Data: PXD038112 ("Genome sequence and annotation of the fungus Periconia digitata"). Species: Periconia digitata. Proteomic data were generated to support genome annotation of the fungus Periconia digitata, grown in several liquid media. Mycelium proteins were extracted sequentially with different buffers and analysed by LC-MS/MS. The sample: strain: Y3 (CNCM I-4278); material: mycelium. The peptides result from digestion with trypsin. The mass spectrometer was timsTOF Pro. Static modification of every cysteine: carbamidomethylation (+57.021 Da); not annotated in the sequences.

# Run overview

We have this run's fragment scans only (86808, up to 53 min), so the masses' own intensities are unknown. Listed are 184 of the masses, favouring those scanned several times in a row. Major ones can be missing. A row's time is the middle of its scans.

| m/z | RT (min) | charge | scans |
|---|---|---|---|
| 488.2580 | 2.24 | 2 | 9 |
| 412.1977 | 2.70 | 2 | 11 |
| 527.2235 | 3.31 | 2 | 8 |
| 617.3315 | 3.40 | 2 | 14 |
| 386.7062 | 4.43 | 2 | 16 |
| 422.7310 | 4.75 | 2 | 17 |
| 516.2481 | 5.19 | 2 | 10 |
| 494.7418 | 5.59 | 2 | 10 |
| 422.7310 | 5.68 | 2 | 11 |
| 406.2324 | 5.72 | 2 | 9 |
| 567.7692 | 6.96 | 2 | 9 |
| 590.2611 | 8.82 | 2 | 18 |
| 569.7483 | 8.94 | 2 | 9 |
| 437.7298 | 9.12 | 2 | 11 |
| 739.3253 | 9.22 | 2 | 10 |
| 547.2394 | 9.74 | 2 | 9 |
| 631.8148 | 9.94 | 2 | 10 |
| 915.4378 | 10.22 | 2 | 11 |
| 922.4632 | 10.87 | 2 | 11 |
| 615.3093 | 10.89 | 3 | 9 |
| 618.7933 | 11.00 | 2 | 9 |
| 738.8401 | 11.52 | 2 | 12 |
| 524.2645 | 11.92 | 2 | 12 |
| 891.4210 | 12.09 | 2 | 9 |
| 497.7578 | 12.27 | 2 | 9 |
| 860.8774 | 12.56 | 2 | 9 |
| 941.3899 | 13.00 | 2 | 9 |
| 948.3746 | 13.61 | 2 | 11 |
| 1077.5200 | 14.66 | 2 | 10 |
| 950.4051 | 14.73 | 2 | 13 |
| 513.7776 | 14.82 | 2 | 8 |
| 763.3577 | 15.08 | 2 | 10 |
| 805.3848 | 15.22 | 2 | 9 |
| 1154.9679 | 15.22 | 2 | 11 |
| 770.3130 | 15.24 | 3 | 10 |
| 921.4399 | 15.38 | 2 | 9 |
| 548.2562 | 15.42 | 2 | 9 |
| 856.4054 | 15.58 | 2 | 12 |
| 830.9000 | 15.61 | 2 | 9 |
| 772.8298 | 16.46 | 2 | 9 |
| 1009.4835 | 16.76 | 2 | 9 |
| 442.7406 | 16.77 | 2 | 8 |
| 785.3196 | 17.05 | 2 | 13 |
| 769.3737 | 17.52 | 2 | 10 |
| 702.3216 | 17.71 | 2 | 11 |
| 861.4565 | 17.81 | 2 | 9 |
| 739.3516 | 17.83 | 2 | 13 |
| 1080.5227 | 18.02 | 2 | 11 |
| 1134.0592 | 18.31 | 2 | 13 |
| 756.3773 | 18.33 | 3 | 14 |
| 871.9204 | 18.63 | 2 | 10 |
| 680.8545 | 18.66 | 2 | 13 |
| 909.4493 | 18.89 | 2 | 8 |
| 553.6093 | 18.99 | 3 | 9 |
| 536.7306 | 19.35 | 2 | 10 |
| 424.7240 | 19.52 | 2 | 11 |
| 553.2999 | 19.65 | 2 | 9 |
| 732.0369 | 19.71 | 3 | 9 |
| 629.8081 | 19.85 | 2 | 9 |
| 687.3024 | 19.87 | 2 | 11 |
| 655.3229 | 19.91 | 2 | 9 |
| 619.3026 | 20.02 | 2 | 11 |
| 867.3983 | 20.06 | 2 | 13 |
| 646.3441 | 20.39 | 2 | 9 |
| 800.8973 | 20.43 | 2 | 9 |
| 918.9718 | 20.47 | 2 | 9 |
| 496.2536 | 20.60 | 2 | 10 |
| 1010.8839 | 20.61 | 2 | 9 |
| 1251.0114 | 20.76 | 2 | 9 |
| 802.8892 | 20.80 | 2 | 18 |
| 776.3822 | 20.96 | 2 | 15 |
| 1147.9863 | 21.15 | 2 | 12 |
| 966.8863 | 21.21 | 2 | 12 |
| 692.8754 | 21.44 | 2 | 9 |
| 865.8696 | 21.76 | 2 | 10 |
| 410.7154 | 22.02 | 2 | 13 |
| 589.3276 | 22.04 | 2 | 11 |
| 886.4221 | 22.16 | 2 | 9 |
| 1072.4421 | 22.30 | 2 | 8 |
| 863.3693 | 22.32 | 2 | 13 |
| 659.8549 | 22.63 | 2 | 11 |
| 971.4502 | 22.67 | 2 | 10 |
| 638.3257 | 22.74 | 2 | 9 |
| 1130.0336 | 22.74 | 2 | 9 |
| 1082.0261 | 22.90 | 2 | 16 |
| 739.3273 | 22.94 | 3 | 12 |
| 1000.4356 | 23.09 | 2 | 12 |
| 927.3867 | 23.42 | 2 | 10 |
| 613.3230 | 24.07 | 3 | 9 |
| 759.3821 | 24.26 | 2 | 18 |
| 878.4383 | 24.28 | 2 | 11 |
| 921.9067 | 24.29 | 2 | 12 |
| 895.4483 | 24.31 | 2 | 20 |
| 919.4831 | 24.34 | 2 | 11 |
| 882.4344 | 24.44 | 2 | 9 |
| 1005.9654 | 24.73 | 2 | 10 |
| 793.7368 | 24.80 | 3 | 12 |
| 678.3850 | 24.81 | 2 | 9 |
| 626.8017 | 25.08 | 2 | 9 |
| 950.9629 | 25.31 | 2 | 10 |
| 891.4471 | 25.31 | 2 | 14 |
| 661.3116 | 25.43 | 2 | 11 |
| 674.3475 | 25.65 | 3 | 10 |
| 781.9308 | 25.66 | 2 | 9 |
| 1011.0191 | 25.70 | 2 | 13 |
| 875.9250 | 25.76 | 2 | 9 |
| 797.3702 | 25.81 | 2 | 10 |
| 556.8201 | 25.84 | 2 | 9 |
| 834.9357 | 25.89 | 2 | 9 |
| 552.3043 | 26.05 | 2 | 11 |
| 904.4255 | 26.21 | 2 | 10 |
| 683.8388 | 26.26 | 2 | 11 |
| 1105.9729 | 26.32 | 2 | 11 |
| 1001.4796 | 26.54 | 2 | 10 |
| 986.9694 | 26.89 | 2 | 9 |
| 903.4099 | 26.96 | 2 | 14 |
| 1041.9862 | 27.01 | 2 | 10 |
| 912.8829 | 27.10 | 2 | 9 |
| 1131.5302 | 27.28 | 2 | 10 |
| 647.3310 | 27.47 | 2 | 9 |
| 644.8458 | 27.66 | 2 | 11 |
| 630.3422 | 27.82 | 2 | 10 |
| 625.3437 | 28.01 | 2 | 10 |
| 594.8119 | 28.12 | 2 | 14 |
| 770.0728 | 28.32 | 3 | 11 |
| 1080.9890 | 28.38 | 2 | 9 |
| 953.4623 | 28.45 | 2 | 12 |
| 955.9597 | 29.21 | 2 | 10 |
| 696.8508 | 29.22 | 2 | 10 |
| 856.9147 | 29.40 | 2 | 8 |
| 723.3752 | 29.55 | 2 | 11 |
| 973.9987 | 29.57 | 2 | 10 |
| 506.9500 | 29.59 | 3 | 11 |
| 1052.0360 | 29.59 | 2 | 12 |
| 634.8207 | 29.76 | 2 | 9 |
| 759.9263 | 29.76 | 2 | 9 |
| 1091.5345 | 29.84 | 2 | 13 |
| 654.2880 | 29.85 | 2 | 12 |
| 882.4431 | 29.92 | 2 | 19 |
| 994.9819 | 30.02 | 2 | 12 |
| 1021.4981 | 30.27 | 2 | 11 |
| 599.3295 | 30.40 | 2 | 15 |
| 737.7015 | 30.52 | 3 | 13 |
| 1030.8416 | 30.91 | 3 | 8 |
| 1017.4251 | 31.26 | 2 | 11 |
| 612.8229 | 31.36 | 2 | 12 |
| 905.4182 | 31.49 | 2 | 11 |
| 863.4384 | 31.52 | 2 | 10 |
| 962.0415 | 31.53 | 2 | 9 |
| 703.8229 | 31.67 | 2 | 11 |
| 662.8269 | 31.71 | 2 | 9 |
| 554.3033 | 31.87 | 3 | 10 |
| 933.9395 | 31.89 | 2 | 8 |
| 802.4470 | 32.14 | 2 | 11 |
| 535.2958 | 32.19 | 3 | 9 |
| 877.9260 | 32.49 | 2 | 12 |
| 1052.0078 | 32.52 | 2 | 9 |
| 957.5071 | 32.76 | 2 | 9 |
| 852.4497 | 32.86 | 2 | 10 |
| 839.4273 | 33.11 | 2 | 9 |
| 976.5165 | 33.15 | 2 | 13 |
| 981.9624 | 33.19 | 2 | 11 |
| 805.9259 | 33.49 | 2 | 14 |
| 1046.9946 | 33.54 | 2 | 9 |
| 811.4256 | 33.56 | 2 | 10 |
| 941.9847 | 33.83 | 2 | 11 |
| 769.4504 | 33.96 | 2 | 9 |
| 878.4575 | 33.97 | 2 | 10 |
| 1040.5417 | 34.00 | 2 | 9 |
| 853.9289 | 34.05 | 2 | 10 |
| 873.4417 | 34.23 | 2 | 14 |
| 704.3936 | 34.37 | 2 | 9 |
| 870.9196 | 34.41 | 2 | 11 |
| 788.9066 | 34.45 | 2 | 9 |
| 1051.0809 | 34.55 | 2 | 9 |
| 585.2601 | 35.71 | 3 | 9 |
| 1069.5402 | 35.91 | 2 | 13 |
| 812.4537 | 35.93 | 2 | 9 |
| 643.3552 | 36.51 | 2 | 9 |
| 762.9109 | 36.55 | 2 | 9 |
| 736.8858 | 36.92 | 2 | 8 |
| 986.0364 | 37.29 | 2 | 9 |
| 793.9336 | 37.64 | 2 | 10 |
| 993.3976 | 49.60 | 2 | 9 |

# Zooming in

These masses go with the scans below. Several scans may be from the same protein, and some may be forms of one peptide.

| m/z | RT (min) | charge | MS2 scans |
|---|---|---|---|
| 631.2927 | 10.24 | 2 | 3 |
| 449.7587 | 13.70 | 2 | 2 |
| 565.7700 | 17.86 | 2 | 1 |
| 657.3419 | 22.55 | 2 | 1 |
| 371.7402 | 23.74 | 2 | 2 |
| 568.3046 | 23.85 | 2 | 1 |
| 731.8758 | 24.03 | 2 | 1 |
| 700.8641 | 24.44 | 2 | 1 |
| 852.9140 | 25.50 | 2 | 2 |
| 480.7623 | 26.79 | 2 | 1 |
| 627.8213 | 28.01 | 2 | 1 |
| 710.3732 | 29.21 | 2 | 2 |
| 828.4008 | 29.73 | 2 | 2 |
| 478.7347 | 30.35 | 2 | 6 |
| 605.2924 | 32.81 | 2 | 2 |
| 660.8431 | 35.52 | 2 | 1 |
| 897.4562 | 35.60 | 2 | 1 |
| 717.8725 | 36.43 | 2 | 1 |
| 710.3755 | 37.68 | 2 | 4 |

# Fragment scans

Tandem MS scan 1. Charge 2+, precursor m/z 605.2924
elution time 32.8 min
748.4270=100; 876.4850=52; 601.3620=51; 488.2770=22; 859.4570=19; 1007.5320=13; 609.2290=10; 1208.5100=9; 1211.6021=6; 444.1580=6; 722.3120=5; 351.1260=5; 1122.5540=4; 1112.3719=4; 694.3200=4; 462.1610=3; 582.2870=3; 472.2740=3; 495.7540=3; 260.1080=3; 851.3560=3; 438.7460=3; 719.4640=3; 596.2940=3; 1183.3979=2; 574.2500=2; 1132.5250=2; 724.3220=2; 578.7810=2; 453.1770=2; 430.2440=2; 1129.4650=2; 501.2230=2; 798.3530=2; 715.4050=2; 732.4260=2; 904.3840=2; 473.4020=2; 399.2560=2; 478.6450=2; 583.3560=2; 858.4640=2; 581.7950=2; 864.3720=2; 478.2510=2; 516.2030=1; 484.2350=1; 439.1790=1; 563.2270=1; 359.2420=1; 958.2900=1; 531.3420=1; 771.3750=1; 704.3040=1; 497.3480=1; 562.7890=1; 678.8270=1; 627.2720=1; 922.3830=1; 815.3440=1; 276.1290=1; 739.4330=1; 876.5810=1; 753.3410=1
Peaks accounted for: 359.2420 y3 +AIR; 488.2770 y4 +E; 601.3620 y5 +L; 748.4270 y6 +F; 876.4850 y7 +Q; 438.7460 y7(2+); 1007.5320 y8 +M; 1122.5540 y9 +D; 462.1610 b4; 609.2290 b5 +F; 722.3120 b6 +L; 851.3560 b7 +E; 922.3830 b8 +A; 583.3560 y5-18; 858.4640 y7-18; 859.4570 y7-17; 495.7540 y8-17(2+); 444.1580 b4-18; 704.3040 b6-18; 904.3840 b8-18; 694.3200 a6; 596.2940 p-18(2+)
Peptide matches:
1. SDMQFLEAIR [99%]
Source protein: chitin synthase (PDIGIT_LOCUS7115, A0A9W4UFR0)

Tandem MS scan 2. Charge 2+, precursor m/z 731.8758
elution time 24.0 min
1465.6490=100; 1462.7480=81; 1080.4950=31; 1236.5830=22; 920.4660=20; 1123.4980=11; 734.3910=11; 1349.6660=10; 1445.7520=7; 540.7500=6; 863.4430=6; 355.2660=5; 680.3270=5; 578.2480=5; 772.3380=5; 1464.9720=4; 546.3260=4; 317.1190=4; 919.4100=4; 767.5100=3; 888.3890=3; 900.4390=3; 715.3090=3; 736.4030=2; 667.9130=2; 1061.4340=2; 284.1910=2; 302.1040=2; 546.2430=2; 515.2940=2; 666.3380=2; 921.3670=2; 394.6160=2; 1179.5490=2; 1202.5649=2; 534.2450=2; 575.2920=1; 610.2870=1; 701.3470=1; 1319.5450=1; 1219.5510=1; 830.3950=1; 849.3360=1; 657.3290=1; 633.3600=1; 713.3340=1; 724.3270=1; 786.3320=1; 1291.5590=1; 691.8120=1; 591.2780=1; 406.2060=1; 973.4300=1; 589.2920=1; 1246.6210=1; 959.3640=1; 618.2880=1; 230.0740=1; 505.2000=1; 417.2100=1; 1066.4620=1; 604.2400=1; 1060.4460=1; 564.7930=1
Peaks accounted for: 546.3260 y5; 633.3600 y6 +S; 734.3910 y7 +T; 863.4430 y8 +E; 920.4660 y9 +G; 1080.4950 y10 +C; 540.7500 y10(2+); 1179.5490 y11 +V; 1236.5830 y12 +G; 1349.6660 y13 +I; 830.3950 b8; 1219.5510 y12-17; 610.2870 y12-17(2+); 666.3380 y13-18(2+); 1462.7480 p
Peptide matches:
1. LIGVCGETSLTNAK [99%]
Source protein: chitin synthase (PDIGIT_LOCUS7115, A0A9W4UFR0)

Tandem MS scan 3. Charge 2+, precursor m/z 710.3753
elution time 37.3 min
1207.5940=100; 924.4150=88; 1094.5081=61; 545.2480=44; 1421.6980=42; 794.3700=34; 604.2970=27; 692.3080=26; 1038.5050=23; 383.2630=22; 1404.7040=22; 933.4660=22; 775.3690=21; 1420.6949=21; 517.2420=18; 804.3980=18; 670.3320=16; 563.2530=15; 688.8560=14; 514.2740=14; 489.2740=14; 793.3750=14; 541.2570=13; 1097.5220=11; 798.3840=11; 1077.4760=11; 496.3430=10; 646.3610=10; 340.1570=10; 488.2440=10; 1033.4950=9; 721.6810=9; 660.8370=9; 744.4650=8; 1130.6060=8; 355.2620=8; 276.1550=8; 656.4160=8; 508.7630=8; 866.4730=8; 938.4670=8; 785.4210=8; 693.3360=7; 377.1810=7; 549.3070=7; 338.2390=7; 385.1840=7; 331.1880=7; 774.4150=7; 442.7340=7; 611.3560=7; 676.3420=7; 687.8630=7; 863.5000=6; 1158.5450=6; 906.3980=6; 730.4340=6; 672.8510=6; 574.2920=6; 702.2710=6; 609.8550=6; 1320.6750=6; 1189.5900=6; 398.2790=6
Peaks accounted for: 276.1550 y2 +EK; 488.2440 y4 +PD; 545.2480 y5 +G; 692.3080 y6 +F; 793.3750 y7 +T; 924.4150 y8 +M; 1094.5081 y10 +GL; 1207.5940 y11 +L; 604.2970 y11(2+); 1320.6750 y12 +I; 660.8370 y12(2+); 383.2630 b4; 496.3430 b5 +L; 775.3690 y7-18; 906.3980 y8-18; 1077.4760 y10-17; 1189.5900 y11-18
Peptide matches:
1. VILGLMTFGPDEK [99%]
Source protein: NADP-dependent oxidoreductase domain-containing protein (PDIGIT_LOCUS8927, A0A9W4XSE4)

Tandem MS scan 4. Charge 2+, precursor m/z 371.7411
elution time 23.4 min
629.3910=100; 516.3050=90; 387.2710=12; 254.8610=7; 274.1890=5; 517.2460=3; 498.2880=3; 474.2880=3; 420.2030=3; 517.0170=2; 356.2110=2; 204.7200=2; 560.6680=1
Peaks accounted for: none made
Peptide matches: not identified

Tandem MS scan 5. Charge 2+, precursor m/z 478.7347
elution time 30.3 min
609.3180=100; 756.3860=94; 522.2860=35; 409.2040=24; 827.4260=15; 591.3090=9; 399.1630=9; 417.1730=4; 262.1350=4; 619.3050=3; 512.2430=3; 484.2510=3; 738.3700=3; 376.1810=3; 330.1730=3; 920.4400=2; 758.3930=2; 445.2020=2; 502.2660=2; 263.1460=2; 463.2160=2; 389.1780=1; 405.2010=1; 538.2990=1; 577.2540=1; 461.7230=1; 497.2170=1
Peaks accounted for: 262.1350 y3 +GSV; 409.2040 y4 +F; 522.2860 y5 +L; 609.3180 y6 +S; 591.3090 y6-18; 417.1730 b4-18
Peptide matches:
1. AFESLFGSV [99%]
Source protein: chitin synthase (PDIGIT_LOCUS7115, A0A9W4UFR0)

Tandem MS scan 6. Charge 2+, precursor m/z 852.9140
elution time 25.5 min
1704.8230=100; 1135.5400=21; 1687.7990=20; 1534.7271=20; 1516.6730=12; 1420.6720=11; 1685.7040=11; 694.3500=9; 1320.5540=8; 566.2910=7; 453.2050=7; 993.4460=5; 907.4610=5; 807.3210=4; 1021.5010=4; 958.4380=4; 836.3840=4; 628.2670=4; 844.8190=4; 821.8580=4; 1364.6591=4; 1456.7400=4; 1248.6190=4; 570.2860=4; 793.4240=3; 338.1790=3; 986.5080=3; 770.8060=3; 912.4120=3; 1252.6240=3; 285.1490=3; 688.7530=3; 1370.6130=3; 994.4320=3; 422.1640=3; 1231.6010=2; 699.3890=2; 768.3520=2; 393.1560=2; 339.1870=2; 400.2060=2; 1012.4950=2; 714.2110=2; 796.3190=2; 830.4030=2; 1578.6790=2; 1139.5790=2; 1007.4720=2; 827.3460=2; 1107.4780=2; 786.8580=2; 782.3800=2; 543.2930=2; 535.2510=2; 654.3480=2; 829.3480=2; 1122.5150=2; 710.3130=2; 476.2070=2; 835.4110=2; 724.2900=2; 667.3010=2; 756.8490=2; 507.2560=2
Peaks accounted for: 338.1790 y2 +YR; 453.2050 y3 +D; 566.2910 y4 +L; 694.3500 y5 +Q; 793.4240 y6 +V; 907.4610 y7 +N; 1021.5010 y8 +N; 1135.5400 y9 +N; 1248.6190 y10 +I; 1420.6720 y12 +GD; 1534.7271 y13 +N; 570.2860 b6; 912.4120 b9 +NNN; 1252.6240 b12 +VQL; 1231.6010 y10-17; 667.3010 b7-17; 1122.5150 b11-17; 1704.8230 p
Peptide matches:
1. GINGDINNNVQLDYR [99%]
Source protein: chitin synthase (PDIGIT_LOCUS7115, A0A9W4UFR0)

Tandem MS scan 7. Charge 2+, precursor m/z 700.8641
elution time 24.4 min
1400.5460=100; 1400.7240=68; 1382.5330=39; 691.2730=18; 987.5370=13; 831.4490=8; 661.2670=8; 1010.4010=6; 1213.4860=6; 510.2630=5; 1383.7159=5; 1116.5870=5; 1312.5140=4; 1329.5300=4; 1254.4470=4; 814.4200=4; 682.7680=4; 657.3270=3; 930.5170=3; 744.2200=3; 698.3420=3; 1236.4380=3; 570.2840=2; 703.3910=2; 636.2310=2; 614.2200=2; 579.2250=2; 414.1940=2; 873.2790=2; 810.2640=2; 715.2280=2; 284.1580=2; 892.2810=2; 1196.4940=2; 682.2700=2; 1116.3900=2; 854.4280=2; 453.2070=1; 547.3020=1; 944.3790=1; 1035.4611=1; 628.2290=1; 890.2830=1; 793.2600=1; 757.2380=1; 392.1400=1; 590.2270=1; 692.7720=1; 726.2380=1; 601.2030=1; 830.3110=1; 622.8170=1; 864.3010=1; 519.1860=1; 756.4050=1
Peaks accounted for: 547.3020 y5; 703.3910 y7 +GV; 831.4490 y8 +Q; 930.5170 y9 +V; 987.5370 y10 +G; 1116.5870 y11 +E; 622.8170 y13(2+) +GA; 414.1940 b5; 570.2840 b7 +GV; 698.3420 b8 +Q; 854.4280 b10 +GV; 814.4200 y8-17; 453.2070 b6-18; 1400.7240 p
Peptide matches:
1. VGGAEGVQGVVDSVK [90%]
Source protein: SNF7 family protein (PDIGIT_LOCUS102, A0A9W4U3M9)

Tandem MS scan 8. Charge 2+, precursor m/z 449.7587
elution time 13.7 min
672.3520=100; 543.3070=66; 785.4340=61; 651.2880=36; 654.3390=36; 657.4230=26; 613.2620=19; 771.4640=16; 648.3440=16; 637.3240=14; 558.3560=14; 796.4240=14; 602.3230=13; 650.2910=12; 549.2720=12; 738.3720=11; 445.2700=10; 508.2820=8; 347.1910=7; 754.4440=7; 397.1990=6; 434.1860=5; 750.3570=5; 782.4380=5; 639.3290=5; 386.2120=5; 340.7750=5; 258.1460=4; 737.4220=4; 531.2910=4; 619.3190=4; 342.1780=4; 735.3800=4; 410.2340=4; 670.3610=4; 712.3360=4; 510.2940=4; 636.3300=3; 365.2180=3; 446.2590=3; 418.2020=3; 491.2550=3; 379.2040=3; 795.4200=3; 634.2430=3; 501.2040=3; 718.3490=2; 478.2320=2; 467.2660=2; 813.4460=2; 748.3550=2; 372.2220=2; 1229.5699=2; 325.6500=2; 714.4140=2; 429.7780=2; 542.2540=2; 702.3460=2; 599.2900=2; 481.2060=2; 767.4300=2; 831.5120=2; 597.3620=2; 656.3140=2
Peaks accounted for: 347.1910 y3 +AEK; 446.2590 y4 +V; 543.3070 y5 +P; 672.3520 y6 +E; 785.4340 y7 +I; 258.1460 y2-18; 654.3390 y6-18; 767.4300 y7-18
Peptide matches:
1. IIEPVAEK [90%]
Source protein: NADP-dependent oxidoreductase domain-containing protein (PDIGIT_LOCUS8927, A0A9W4XSE4)

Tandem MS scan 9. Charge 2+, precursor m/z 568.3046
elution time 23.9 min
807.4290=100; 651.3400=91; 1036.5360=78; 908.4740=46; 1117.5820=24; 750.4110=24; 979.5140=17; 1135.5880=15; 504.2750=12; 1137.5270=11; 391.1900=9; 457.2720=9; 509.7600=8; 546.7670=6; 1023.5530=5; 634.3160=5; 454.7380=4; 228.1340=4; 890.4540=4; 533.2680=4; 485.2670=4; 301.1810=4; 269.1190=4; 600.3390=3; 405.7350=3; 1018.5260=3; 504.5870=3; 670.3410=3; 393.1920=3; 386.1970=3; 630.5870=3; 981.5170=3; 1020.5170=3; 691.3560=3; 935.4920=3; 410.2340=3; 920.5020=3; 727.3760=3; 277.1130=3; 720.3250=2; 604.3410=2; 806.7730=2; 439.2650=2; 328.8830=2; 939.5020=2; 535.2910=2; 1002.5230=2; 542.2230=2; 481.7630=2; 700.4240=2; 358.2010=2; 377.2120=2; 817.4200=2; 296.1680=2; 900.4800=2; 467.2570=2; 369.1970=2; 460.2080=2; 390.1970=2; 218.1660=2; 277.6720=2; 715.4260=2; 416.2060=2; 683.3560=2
Peaks accounted for: 391.1900 y3 +SER; 504.2750 y4 +L; 651.3400 y5 +F; 750.4110 y6 +V; 807.4290 y7 +G; 908.4740 y8 +T; 454.7380 y8(2+); 979.5140 y9 +A; 1036.5360 y10 +G; 228.1340 b3 +VGA; 386.1970 b5 +TG; 485.2670 b6 +V; 634.3160 y5-17; 890.4540 y8-18; 1018.5260 y10-18; 509.7600 y10-18(2+); 467.2570 b6-18; 457.2720 a6
Peptide matches:
1. VGATGVFLSER [99%]
Source protein: chitin synthase (PDIGIT_LOCUS7115, A0A9W4UFR0)

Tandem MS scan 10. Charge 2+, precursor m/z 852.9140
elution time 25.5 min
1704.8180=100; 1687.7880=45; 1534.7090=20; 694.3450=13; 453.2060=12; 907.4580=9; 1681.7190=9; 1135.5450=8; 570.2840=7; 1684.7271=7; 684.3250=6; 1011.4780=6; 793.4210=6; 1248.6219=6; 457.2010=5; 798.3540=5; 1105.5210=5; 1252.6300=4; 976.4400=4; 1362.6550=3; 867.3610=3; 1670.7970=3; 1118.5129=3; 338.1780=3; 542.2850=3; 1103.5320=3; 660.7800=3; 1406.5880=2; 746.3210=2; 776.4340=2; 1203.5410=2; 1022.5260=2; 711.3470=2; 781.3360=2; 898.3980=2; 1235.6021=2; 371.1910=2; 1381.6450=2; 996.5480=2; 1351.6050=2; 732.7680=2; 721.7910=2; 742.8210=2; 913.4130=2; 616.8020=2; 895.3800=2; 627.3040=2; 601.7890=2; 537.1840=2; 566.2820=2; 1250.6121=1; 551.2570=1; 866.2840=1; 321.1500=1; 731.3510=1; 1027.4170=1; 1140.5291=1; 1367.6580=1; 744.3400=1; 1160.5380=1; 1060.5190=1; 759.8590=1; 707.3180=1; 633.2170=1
Same precursor as scan 6 and at about the same time. The peaks in common include scan 6's y3, y4, y5, y6, y7, y9, y10 and y13.
Peaks accounted for: 338.1780 y2 +YR; 453.2060 y3 +D; 566.2820 y4 +L; 694.3450 y5 +Q; 793.4210 y6 +V; 907.4580 y7 +N; 1135.5450 y9 +NN; 1248.6219 y10 +I; 1534.7090 y13 +NGD; 457.2010 b5; 570.2840 b6 +I; 684.3250 b7 +N; 1011.4780 b10 +NNV; 1252.6300 b12 +QL; 1367.6580 b13 +D; 321.1500 y2-17; 1118.5129 y9-17; 781.3360 b8-17; 895.3800 b9-17; 1235.6021 b12-17; 1704.8180 p
Peptide matches:
1. GINGDINNNVQLDYR [99%]
Source protein: chitin synthase (PDIGIT_LOCUS7115, A0A9W4UFR0)

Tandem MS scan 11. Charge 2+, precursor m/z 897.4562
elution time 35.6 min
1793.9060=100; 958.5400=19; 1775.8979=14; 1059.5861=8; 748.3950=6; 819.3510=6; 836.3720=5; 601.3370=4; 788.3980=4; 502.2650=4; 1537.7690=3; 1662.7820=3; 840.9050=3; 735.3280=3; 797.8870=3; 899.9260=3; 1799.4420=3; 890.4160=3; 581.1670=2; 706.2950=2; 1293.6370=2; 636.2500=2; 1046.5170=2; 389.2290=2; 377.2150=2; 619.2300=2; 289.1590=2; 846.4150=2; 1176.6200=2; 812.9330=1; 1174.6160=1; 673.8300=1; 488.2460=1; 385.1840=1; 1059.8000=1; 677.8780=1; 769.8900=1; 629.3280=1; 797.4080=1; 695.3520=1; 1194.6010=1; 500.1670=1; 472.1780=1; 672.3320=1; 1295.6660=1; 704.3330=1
Peaks accounted for: 289.1590 y3 +GGR; 502.2650 y5 +NV; 601.3370 y6 +V; 748.3950 y7 +F; 958.5400 y9 +PL; 1059.5861 y10 +T; 1174.6160 y11 +D; 695.3520 y13(2+) +NT; 797.4080 y15(2+) +GF; 840.9050 y16(2+) +S; 735.3280 b7; 836.3720 b8 +T; 1046.5170 b10 +PL; 629.3280 y12-18(2+); 788.3980 y15-18(2+); 1662.7820 y16-18; 819.3510 b8-17; 1793.9060 p
Peptide matches:
1. ISGFNTDTPLFVNVGGR [99%]
Source protein: Alpha/beta hydrolase fold-3 domain-containing protein (PDIGIT_LOCUS4734, A0A9W4XSZ5)

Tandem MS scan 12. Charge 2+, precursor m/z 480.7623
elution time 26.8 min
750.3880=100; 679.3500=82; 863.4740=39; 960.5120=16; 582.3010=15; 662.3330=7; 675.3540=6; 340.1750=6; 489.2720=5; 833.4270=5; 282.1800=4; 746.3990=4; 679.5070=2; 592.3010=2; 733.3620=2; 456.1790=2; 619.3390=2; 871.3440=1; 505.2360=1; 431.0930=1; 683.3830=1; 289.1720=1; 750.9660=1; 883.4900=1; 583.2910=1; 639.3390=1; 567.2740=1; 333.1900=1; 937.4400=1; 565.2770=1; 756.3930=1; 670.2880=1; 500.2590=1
Peaks accounted for: 582.3010 y4; 679.3500 y5 +P; 340.1750 y5(2+); 750.3880 y6 +A; 863.4740 y7 +L; 282.1800 b3 +PLA; 639.3390 b6 +PPY; 565.2770 y4-17; 662.3330 y5-17; 733.3620 y6-17
Peptide matches:
1. PLAPPYFR [99%]
Source protein: NADP-dependent oxidoreductase domain-containing protein (PDIGIT_LOCUS8927, A0A9W4XSE4)

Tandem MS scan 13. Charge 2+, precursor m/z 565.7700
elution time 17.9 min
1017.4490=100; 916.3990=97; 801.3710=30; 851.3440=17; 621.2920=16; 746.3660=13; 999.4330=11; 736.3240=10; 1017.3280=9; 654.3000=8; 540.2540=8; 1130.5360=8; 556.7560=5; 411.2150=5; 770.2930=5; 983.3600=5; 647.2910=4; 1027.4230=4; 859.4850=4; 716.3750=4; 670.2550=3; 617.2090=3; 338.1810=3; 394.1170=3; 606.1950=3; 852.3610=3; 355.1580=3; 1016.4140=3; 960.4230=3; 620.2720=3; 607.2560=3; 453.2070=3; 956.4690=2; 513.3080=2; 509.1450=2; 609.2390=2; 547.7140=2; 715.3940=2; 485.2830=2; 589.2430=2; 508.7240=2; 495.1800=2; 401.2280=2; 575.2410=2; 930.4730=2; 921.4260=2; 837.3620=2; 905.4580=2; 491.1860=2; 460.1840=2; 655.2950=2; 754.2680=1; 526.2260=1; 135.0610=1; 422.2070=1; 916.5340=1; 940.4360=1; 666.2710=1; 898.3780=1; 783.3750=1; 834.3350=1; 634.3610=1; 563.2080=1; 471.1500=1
Peaks accounted for: 654.3000 y5; 801.3710 y6 +F; 916.3990 y7 +D; 1017.4490 y8 +T; 783.3750 y6-18; 898.3780 y7-18; 999.4330 y8-18; 556.7560 p-18(2+); 1130.5360 p
Peptide matches:
1. ITDFNEYTK [30%]
Source protein: NADP-dependent oxidoreductase domain-containing protein (PDIGIT_LOCUS8927, A0A9W4XSE4), if the peptide is right

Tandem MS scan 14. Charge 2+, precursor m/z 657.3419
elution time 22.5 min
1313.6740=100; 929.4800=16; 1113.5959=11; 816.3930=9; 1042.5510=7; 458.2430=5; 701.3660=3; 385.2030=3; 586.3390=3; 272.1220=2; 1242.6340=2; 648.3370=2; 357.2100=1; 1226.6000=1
Peaks accounted for: 458.2430 y3 +PWR; 586.3390 y4 +K; 701.3660 y5 +D; 816.3930 y6 +D; 929.4800 y7 +L; 1042.5510 y8 +I; 1113.5959 y9 +A; 1242.6340 y10 +E; 272.1220 b3 +AEA; 385.2030 b4 +I; 357.2100 a4; 648.3370 p-18(2+); 1313.6740 p
Peptide matches:
1. AEAILDDKPWR [99%]
Source protein: chitin synthase (PDIGIT_LOCUS7115, A0A9W4UFR0)

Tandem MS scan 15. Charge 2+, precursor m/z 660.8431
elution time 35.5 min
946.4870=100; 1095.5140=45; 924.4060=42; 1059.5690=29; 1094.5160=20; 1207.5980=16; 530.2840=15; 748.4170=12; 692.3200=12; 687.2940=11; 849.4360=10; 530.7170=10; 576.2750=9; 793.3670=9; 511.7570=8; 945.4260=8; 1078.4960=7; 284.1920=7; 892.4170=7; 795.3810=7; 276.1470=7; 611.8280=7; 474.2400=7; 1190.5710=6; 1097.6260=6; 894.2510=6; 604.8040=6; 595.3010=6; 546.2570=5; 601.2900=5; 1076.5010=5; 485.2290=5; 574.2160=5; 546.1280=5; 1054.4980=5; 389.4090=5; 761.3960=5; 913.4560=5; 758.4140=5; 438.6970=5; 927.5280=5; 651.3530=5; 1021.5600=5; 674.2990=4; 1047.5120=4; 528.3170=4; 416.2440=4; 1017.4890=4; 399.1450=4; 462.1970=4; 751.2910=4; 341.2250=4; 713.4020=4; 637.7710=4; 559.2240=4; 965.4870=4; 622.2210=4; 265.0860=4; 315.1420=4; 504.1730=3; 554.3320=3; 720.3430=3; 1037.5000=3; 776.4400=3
Relative to scan 3, this peptide measures about 99.06 Da lighter. The peaks in common include that scan's y6, y7, y8, y10 and y11. Shifted by that mass: scan 3's b4 to 284.1920 (b3 here).
Peaks accounted for: 692.3200 y6; 793.3670 y7 +T; 924.4060 y8 +M; 1037.5000 y9 +L; 1094.5160 y10 +G; 1207.5980 y11 +L; 284.1920 b3 +ILG; 528.3170 b5 +LM; 776.4400 b7 +TF; 674.2990 y6-18; 1076.5010 y10-18; 1190.5710 y11-17; 595.3010 y11-18(2+); 758.4140 b7-18; 399.1450 int. GPDE
Peptide matches:
1. ILGLMTFGPDEK [99%]
Source protein: NADP-dependent oxidoreductase domain-containing protein (PDIGIT_LOCUS8927, A0A9W4XSE4)

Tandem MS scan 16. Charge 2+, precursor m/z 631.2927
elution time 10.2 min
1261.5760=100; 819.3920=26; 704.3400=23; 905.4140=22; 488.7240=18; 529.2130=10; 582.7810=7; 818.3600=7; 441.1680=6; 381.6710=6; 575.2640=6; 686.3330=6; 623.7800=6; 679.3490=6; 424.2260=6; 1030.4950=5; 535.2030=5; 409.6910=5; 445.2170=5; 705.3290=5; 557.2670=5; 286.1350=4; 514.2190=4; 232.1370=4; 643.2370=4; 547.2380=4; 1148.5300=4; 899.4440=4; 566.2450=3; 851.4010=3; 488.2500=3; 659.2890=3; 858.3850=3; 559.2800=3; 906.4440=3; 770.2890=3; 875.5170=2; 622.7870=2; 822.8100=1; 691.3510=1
Peaks accounted for: 232.1370 y2 +GR; 557.2670 y5 +STH; 704.3400 y6 +F; 409.6910 y7(2+) +N; 905.4140 y8 +S; 488.7240 y9(2+) +A; 1148.5300 y11 +GD; 286.1350 b3 +LGD; 705.3290 b7; 686.3330 y6-18; 566.2450 y11-17(2+); 622.7870 p-17(2+); 1261.5760 p
Peptide matches:
1. LGDASNFSTHGR [99%]
Source protein: Zn(2)-C6 fungal-type domain-containing protein (PDIGIT_LOCUS5808, A0A9W4XIE2)

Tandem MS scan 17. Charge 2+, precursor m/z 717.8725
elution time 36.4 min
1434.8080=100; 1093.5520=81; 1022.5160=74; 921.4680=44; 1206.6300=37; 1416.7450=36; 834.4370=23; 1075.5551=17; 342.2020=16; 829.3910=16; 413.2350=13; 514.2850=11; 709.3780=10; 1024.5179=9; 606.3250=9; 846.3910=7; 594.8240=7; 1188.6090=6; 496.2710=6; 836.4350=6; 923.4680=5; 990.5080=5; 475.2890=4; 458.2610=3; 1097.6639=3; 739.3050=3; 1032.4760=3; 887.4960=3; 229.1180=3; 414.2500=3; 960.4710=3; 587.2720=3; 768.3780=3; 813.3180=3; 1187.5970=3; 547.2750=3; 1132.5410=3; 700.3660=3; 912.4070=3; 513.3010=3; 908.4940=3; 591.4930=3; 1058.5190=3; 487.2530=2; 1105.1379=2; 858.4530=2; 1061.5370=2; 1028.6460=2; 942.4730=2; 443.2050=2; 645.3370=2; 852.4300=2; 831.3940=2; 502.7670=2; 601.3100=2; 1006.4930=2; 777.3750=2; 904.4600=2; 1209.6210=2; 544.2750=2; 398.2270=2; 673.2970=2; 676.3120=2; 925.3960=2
Peaks accounted for: 475.2890 y4; 606.3250 y5 +M; 834.4370 y7 +DL; 921.4680 y8 +S; 1022.5160 y9 +T; 1093.5520 y10 +A; 547.2750 y10(2+); 1206.6300 y11 +L; 229.1180 b2 +DI; 342.2020 b3 +L; 413.2350 b4 +A; 514.2850 b5 +T; 601.3100 b6 +S; 960.4710 b9 +DLM; 1187.5970 b11 +NI; 458.2610 y4-17; 1075.5551 y10-18; 1188.6090 y11-18; 594.8240 y11-18(2+); 496.2710 b5-18
Peptide matches:
1. DILATSDLMNITK [99%]
Source protein: chitin synthase (PDIGIT_LOCUS7115, A0A9W4UFR0)

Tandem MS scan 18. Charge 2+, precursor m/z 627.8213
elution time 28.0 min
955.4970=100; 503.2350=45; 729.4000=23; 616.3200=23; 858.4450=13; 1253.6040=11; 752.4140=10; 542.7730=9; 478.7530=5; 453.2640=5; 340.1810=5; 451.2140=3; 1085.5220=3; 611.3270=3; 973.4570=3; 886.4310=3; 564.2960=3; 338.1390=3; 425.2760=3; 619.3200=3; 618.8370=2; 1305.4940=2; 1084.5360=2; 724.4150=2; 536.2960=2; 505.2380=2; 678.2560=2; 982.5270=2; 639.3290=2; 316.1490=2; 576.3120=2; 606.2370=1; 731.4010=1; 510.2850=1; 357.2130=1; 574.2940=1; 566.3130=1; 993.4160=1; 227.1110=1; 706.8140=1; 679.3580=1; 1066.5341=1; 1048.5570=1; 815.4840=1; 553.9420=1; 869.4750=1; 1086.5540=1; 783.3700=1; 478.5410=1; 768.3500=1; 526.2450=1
Peaks accounted for: 503.2350 y4; 616.3200 y5 +I; 729.4000 y6 +L; 858.4450 y7 +E; 955.4970 y8 +P; 1084.5360 y9 +E; 542.7730 y9(2+); 526.2450 b5; 639.3290 b6 +L; 752.4140 b7 +I; 1066.5341 y9-18; 724.4150 a7; 453.2640 int. PELI
Peptide matches:
1. GIEPELIPACR [99%]
Source protein: NADP-dependent oxidoreductase domain-containing protein (PDIGIT_LOCUS8927, A0A9W4XSE4)

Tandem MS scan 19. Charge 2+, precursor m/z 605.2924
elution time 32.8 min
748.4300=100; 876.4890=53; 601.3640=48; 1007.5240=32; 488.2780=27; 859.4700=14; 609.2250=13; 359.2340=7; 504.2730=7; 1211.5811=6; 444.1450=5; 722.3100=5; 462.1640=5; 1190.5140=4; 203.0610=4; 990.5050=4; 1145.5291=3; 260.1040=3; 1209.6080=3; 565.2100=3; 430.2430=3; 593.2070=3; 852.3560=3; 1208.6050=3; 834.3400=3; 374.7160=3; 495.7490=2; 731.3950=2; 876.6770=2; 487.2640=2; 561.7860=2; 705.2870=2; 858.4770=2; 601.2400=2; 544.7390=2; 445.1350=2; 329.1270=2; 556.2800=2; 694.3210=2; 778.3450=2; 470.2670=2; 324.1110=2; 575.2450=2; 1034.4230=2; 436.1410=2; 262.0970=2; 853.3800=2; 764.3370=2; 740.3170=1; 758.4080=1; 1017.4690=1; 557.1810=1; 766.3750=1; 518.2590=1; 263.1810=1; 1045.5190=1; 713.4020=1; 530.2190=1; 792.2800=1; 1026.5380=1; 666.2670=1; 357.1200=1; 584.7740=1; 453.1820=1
Same precursor as scan 1 and at about the same time. Shared peaks include that scan's b5, b6, y3, y4, y5, y6, y7 and y8.
Peaks accounted for: 359.2340 y3 +AIR; 488.2780 y4 +E; 601.3640 y5 +L; 748.4300 y6 +F; 374.7160 y6(2+); 876.4890 y7 +Q; 1007.5240 y8 +M; 504.2730 y8(2+); 561.7860 y9(2+) +D; 203.0610 b2 +SD; 462.1640 b4 +MQ; 609.2250 b5 +F; 722.3100 b6 +L; 470.2670 y4-18; 731.3950 y6-17; 858.4770 y7-18; 859.4700 y7-17; 430.2430 y7-17(2+); 990.5050 y8-17; 495.7490 y8-17(2+); 444.1450 b4-18; 445.1350 b4-17; 705.2870 b6-17; 834.3400 b7-17; 1017.4690 b9-18; 694.3210 a6; 260.1040 int. MQ; 518.2590 int. QFLE
Peptide matches:
1. SDMQFLEAIR [99%]
Source protein: chitin synthase (PDIGIT_LOCUS7115, A0A9W4UFR0)

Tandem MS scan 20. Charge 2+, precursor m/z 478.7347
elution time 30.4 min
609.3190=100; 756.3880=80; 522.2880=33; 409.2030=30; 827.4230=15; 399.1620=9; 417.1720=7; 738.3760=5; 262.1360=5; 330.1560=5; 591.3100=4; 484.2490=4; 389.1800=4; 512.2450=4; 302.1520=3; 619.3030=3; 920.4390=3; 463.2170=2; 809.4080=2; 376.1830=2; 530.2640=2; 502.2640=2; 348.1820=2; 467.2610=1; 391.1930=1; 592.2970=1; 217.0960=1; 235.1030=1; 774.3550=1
The same precursor as scan 5 and at about the same time. Shared peaks include scan 5's y3, y4, y5 and y6.
Peaks accounted for: 262.1360 y3 +GSV; 409.2030 y4 +F; 522.2880 y5 +L; 609.3190 y6 +S; 738.3760 y7 +E; 391.1930 y4-18; 591.3100 y6-18; 417.1720 b4-18; 530.2640 b5-18
Peptide matches:
1. AFESLFGSV [99%]
Source protein: chitin synthase (PDIGIT_LOCUS7115, A0A9W4UFR0)

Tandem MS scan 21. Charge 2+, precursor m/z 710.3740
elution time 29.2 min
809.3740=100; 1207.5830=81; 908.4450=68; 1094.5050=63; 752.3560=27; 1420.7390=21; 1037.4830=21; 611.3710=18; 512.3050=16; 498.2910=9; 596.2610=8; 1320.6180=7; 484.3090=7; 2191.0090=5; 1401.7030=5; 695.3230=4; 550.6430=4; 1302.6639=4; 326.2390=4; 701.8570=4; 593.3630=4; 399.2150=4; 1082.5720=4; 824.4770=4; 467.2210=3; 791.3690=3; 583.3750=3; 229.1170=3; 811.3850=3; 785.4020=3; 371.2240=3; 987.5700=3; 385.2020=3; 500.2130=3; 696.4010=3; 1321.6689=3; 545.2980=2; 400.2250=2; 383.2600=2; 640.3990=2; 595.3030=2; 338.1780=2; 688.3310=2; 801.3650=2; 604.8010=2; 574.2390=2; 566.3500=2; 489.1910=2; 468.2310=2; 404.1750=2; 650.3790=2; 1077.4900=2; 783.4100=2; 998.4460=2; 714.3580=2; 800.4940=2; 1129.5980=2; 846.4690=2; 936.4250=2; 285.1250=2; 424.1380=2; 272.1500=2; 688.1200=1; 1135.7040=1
Same precursor as scan 3, but 8 min earlier. Shared peaks include scan 3's b4, y10 and y11.
Peaks accounted for: 1037.4830 y9; 1094.5050 y10 +G; 1207.5830 y11 +L; 326.2390 b3 +VIL; 383.2600 b4 +G; 1302.6639 y12-18; 701.8570 p-17(2+)
Peptide matches:
1. VILGLMTFGPDEK [85%]
Source protein: NADP-dependent oxidoreductase domain-containing protein (PDIGIT_LOCUS8927, A0A9W4XSE4)

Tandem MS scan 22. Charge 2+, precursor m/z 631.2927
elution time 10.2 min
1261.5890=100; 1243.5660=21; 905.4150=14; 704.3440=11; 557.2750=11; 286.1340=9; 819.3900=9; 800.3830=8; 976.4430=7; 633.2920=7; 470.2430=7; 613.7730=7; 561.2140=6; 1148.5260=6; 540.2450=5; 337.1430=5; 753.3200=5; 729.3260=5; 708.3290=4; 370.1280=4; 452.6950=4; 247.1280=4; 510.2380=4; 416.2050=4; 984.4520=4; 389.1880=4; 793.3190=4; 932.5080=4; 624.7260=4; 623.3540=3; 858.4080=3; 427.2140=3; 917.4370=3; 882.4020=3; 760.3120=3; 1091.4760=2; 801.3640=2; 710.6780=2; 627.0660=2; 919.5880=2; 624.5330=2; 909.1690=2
Same precursor as scan 16 and at about the same time. The peaks in common include that scan's b3, y5, y6 and y8.
Peaks accounted for: 470.2430 y4; 557.2750 y5 +S; 704.3440 y6 +F; 905.4150 y8 +SN; 976.4430 y9 +A; 1091.4760 y10 +D; 286.1340 b3 +LGD; 801.3640 y7-17; 1261.5890 p
Peptide matches:
1. LGDASNFSTHGR [99%]
Source protein: Zn(2)-C6 fungal-type domain-containing protein (PDIGIT_LOCUS5808, A0A9W4XIE2)

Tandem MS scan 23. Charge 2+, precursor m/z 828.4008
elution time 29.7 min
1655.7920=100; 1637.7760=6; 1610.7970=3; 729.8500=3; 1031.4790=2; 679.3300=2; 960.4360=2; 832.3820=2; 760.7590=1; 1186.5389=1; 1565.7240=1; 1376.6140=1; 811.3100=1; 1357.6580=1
Peaks accounted for: 832.3820 y7; 960.4360 y9 +GA; 1031.4790 y10 +A; 1655.7920 p
Peptide matches:
1. TPTPLDAGAEGDAWVR [60%]
Source protein: Alpha/beta hydrolase fold-3 domain-containing protein (PDIGIT_LOCUS4734, A0A9W4XSZ5), if the peptide is right

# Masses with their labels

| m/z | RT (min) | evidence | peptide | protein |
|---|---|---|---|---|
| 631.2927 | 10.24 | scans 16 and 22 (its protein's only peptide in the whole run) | LGDASNFSTHGR | Zn(2)-C6 fungal-type domain-containing protein (A0A9W4XIE2) (rests on one peptide) |
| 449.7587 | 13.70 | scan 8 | IIEPVAEK | NADP-dependent oxidoreductase domain-containing protein (A0A9W4XSE4) |
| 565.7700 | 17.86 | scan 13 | ITDFNEYTK (only a guess) | NADP-dependent oxidoreductase domain-containing protein (A0A9W4XSE4), if the peptide is right |
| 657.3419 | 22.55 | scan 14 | AEAILDDKPWR | chitin synthase (A0A9W4UFR0) |
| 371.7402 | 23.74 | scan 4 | unknown | - |
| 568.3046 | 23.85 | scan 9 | VGATGVFLSER | chitin synthase (A0A9W4UFR0) |
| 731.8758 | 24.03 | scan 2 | LIGVCGETSLTNAK | chitin synthase (A0A9W4UFR0) |
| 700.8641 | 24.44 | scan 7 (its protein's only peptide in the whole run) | VGGAEGVQGVVDSVK | SNF7 family protein (A0A9W4U3M9) (rests on one peptide) |
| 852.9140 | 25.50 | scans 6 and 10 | GINGDINNNVQLDYR | chitin synthase (A0A9W4UFR0) |
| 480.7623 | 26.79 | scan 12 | PLAPPYFR | NADP-dependent oxidoreductase domain-containing protein (A0A9W4XSE4) |
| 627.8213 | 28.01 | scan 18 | GIEPELIPACR | NADP-dependent oxidoreductase domain-containing protein (A0A9W4XSE4) |
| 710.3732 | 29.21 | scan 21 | VILGLMTFGPDEK | NADP-dependent oxidoreductase domain-containing protein (A0A9W4XSE4) |
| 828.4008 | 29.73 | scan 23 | TPTPLDAGAEGDAWVR (uncertain) | Alpha/beta hydrolase fold-3 domain-containing protein (A0A9W4XSZ5), if the peptide is right |
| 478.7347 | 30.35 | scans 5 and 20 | AFESLFGSV | chitin synthase (A0A9W4UFR0) |
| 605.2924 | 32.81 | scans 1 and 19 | SDMQFLEAIR | chitin synthase (A0A9W4UFR0) |
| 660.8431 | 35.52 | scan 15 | ILGLMTFGPDEK | NADP-dependent oxidoreductase domain-containing protein (A0A9W4XSE4) |
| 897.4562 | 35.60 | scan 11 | ISGFNTDTPLFVNVGGR | Alpha/beta hydrolase fold-3 domain-containing protein (A0A9W4XSZ5) |
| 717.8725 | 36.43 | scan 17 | DILATSDLMNITK | chitin synthase (A0A9W4UFR0) |
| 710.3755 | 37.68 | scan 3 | VILGLMTFGPDEK | NADP-dependent oxidoreductase domain-containing protein (A0A9W4XSE4) |

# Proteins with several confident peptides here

- Scans 1, 2, 5, 6, 9, 10, 14, 17, 19 and 20: 7 peptides of chitin synthase (PDIGIT_LOCUS7115, A0A9W4UFR0). These scans cover residues 490-499, 742-752, 758-768, 1014-1028, 1421-1434, 1455-1463 and 1804-1816 of its 1851 residues.
- Scans 3, 8, 12, 15, 18 and 21: 5 peptides of NADP-dependent oxidoreductase domain-containing protein (PDIGIT_LOCUS8927, A0A9W4XSE4). These scans cover residues 12-24, 181-191, 250-257 and 326-333 of its 333 residues. Scan 13 may belong here too.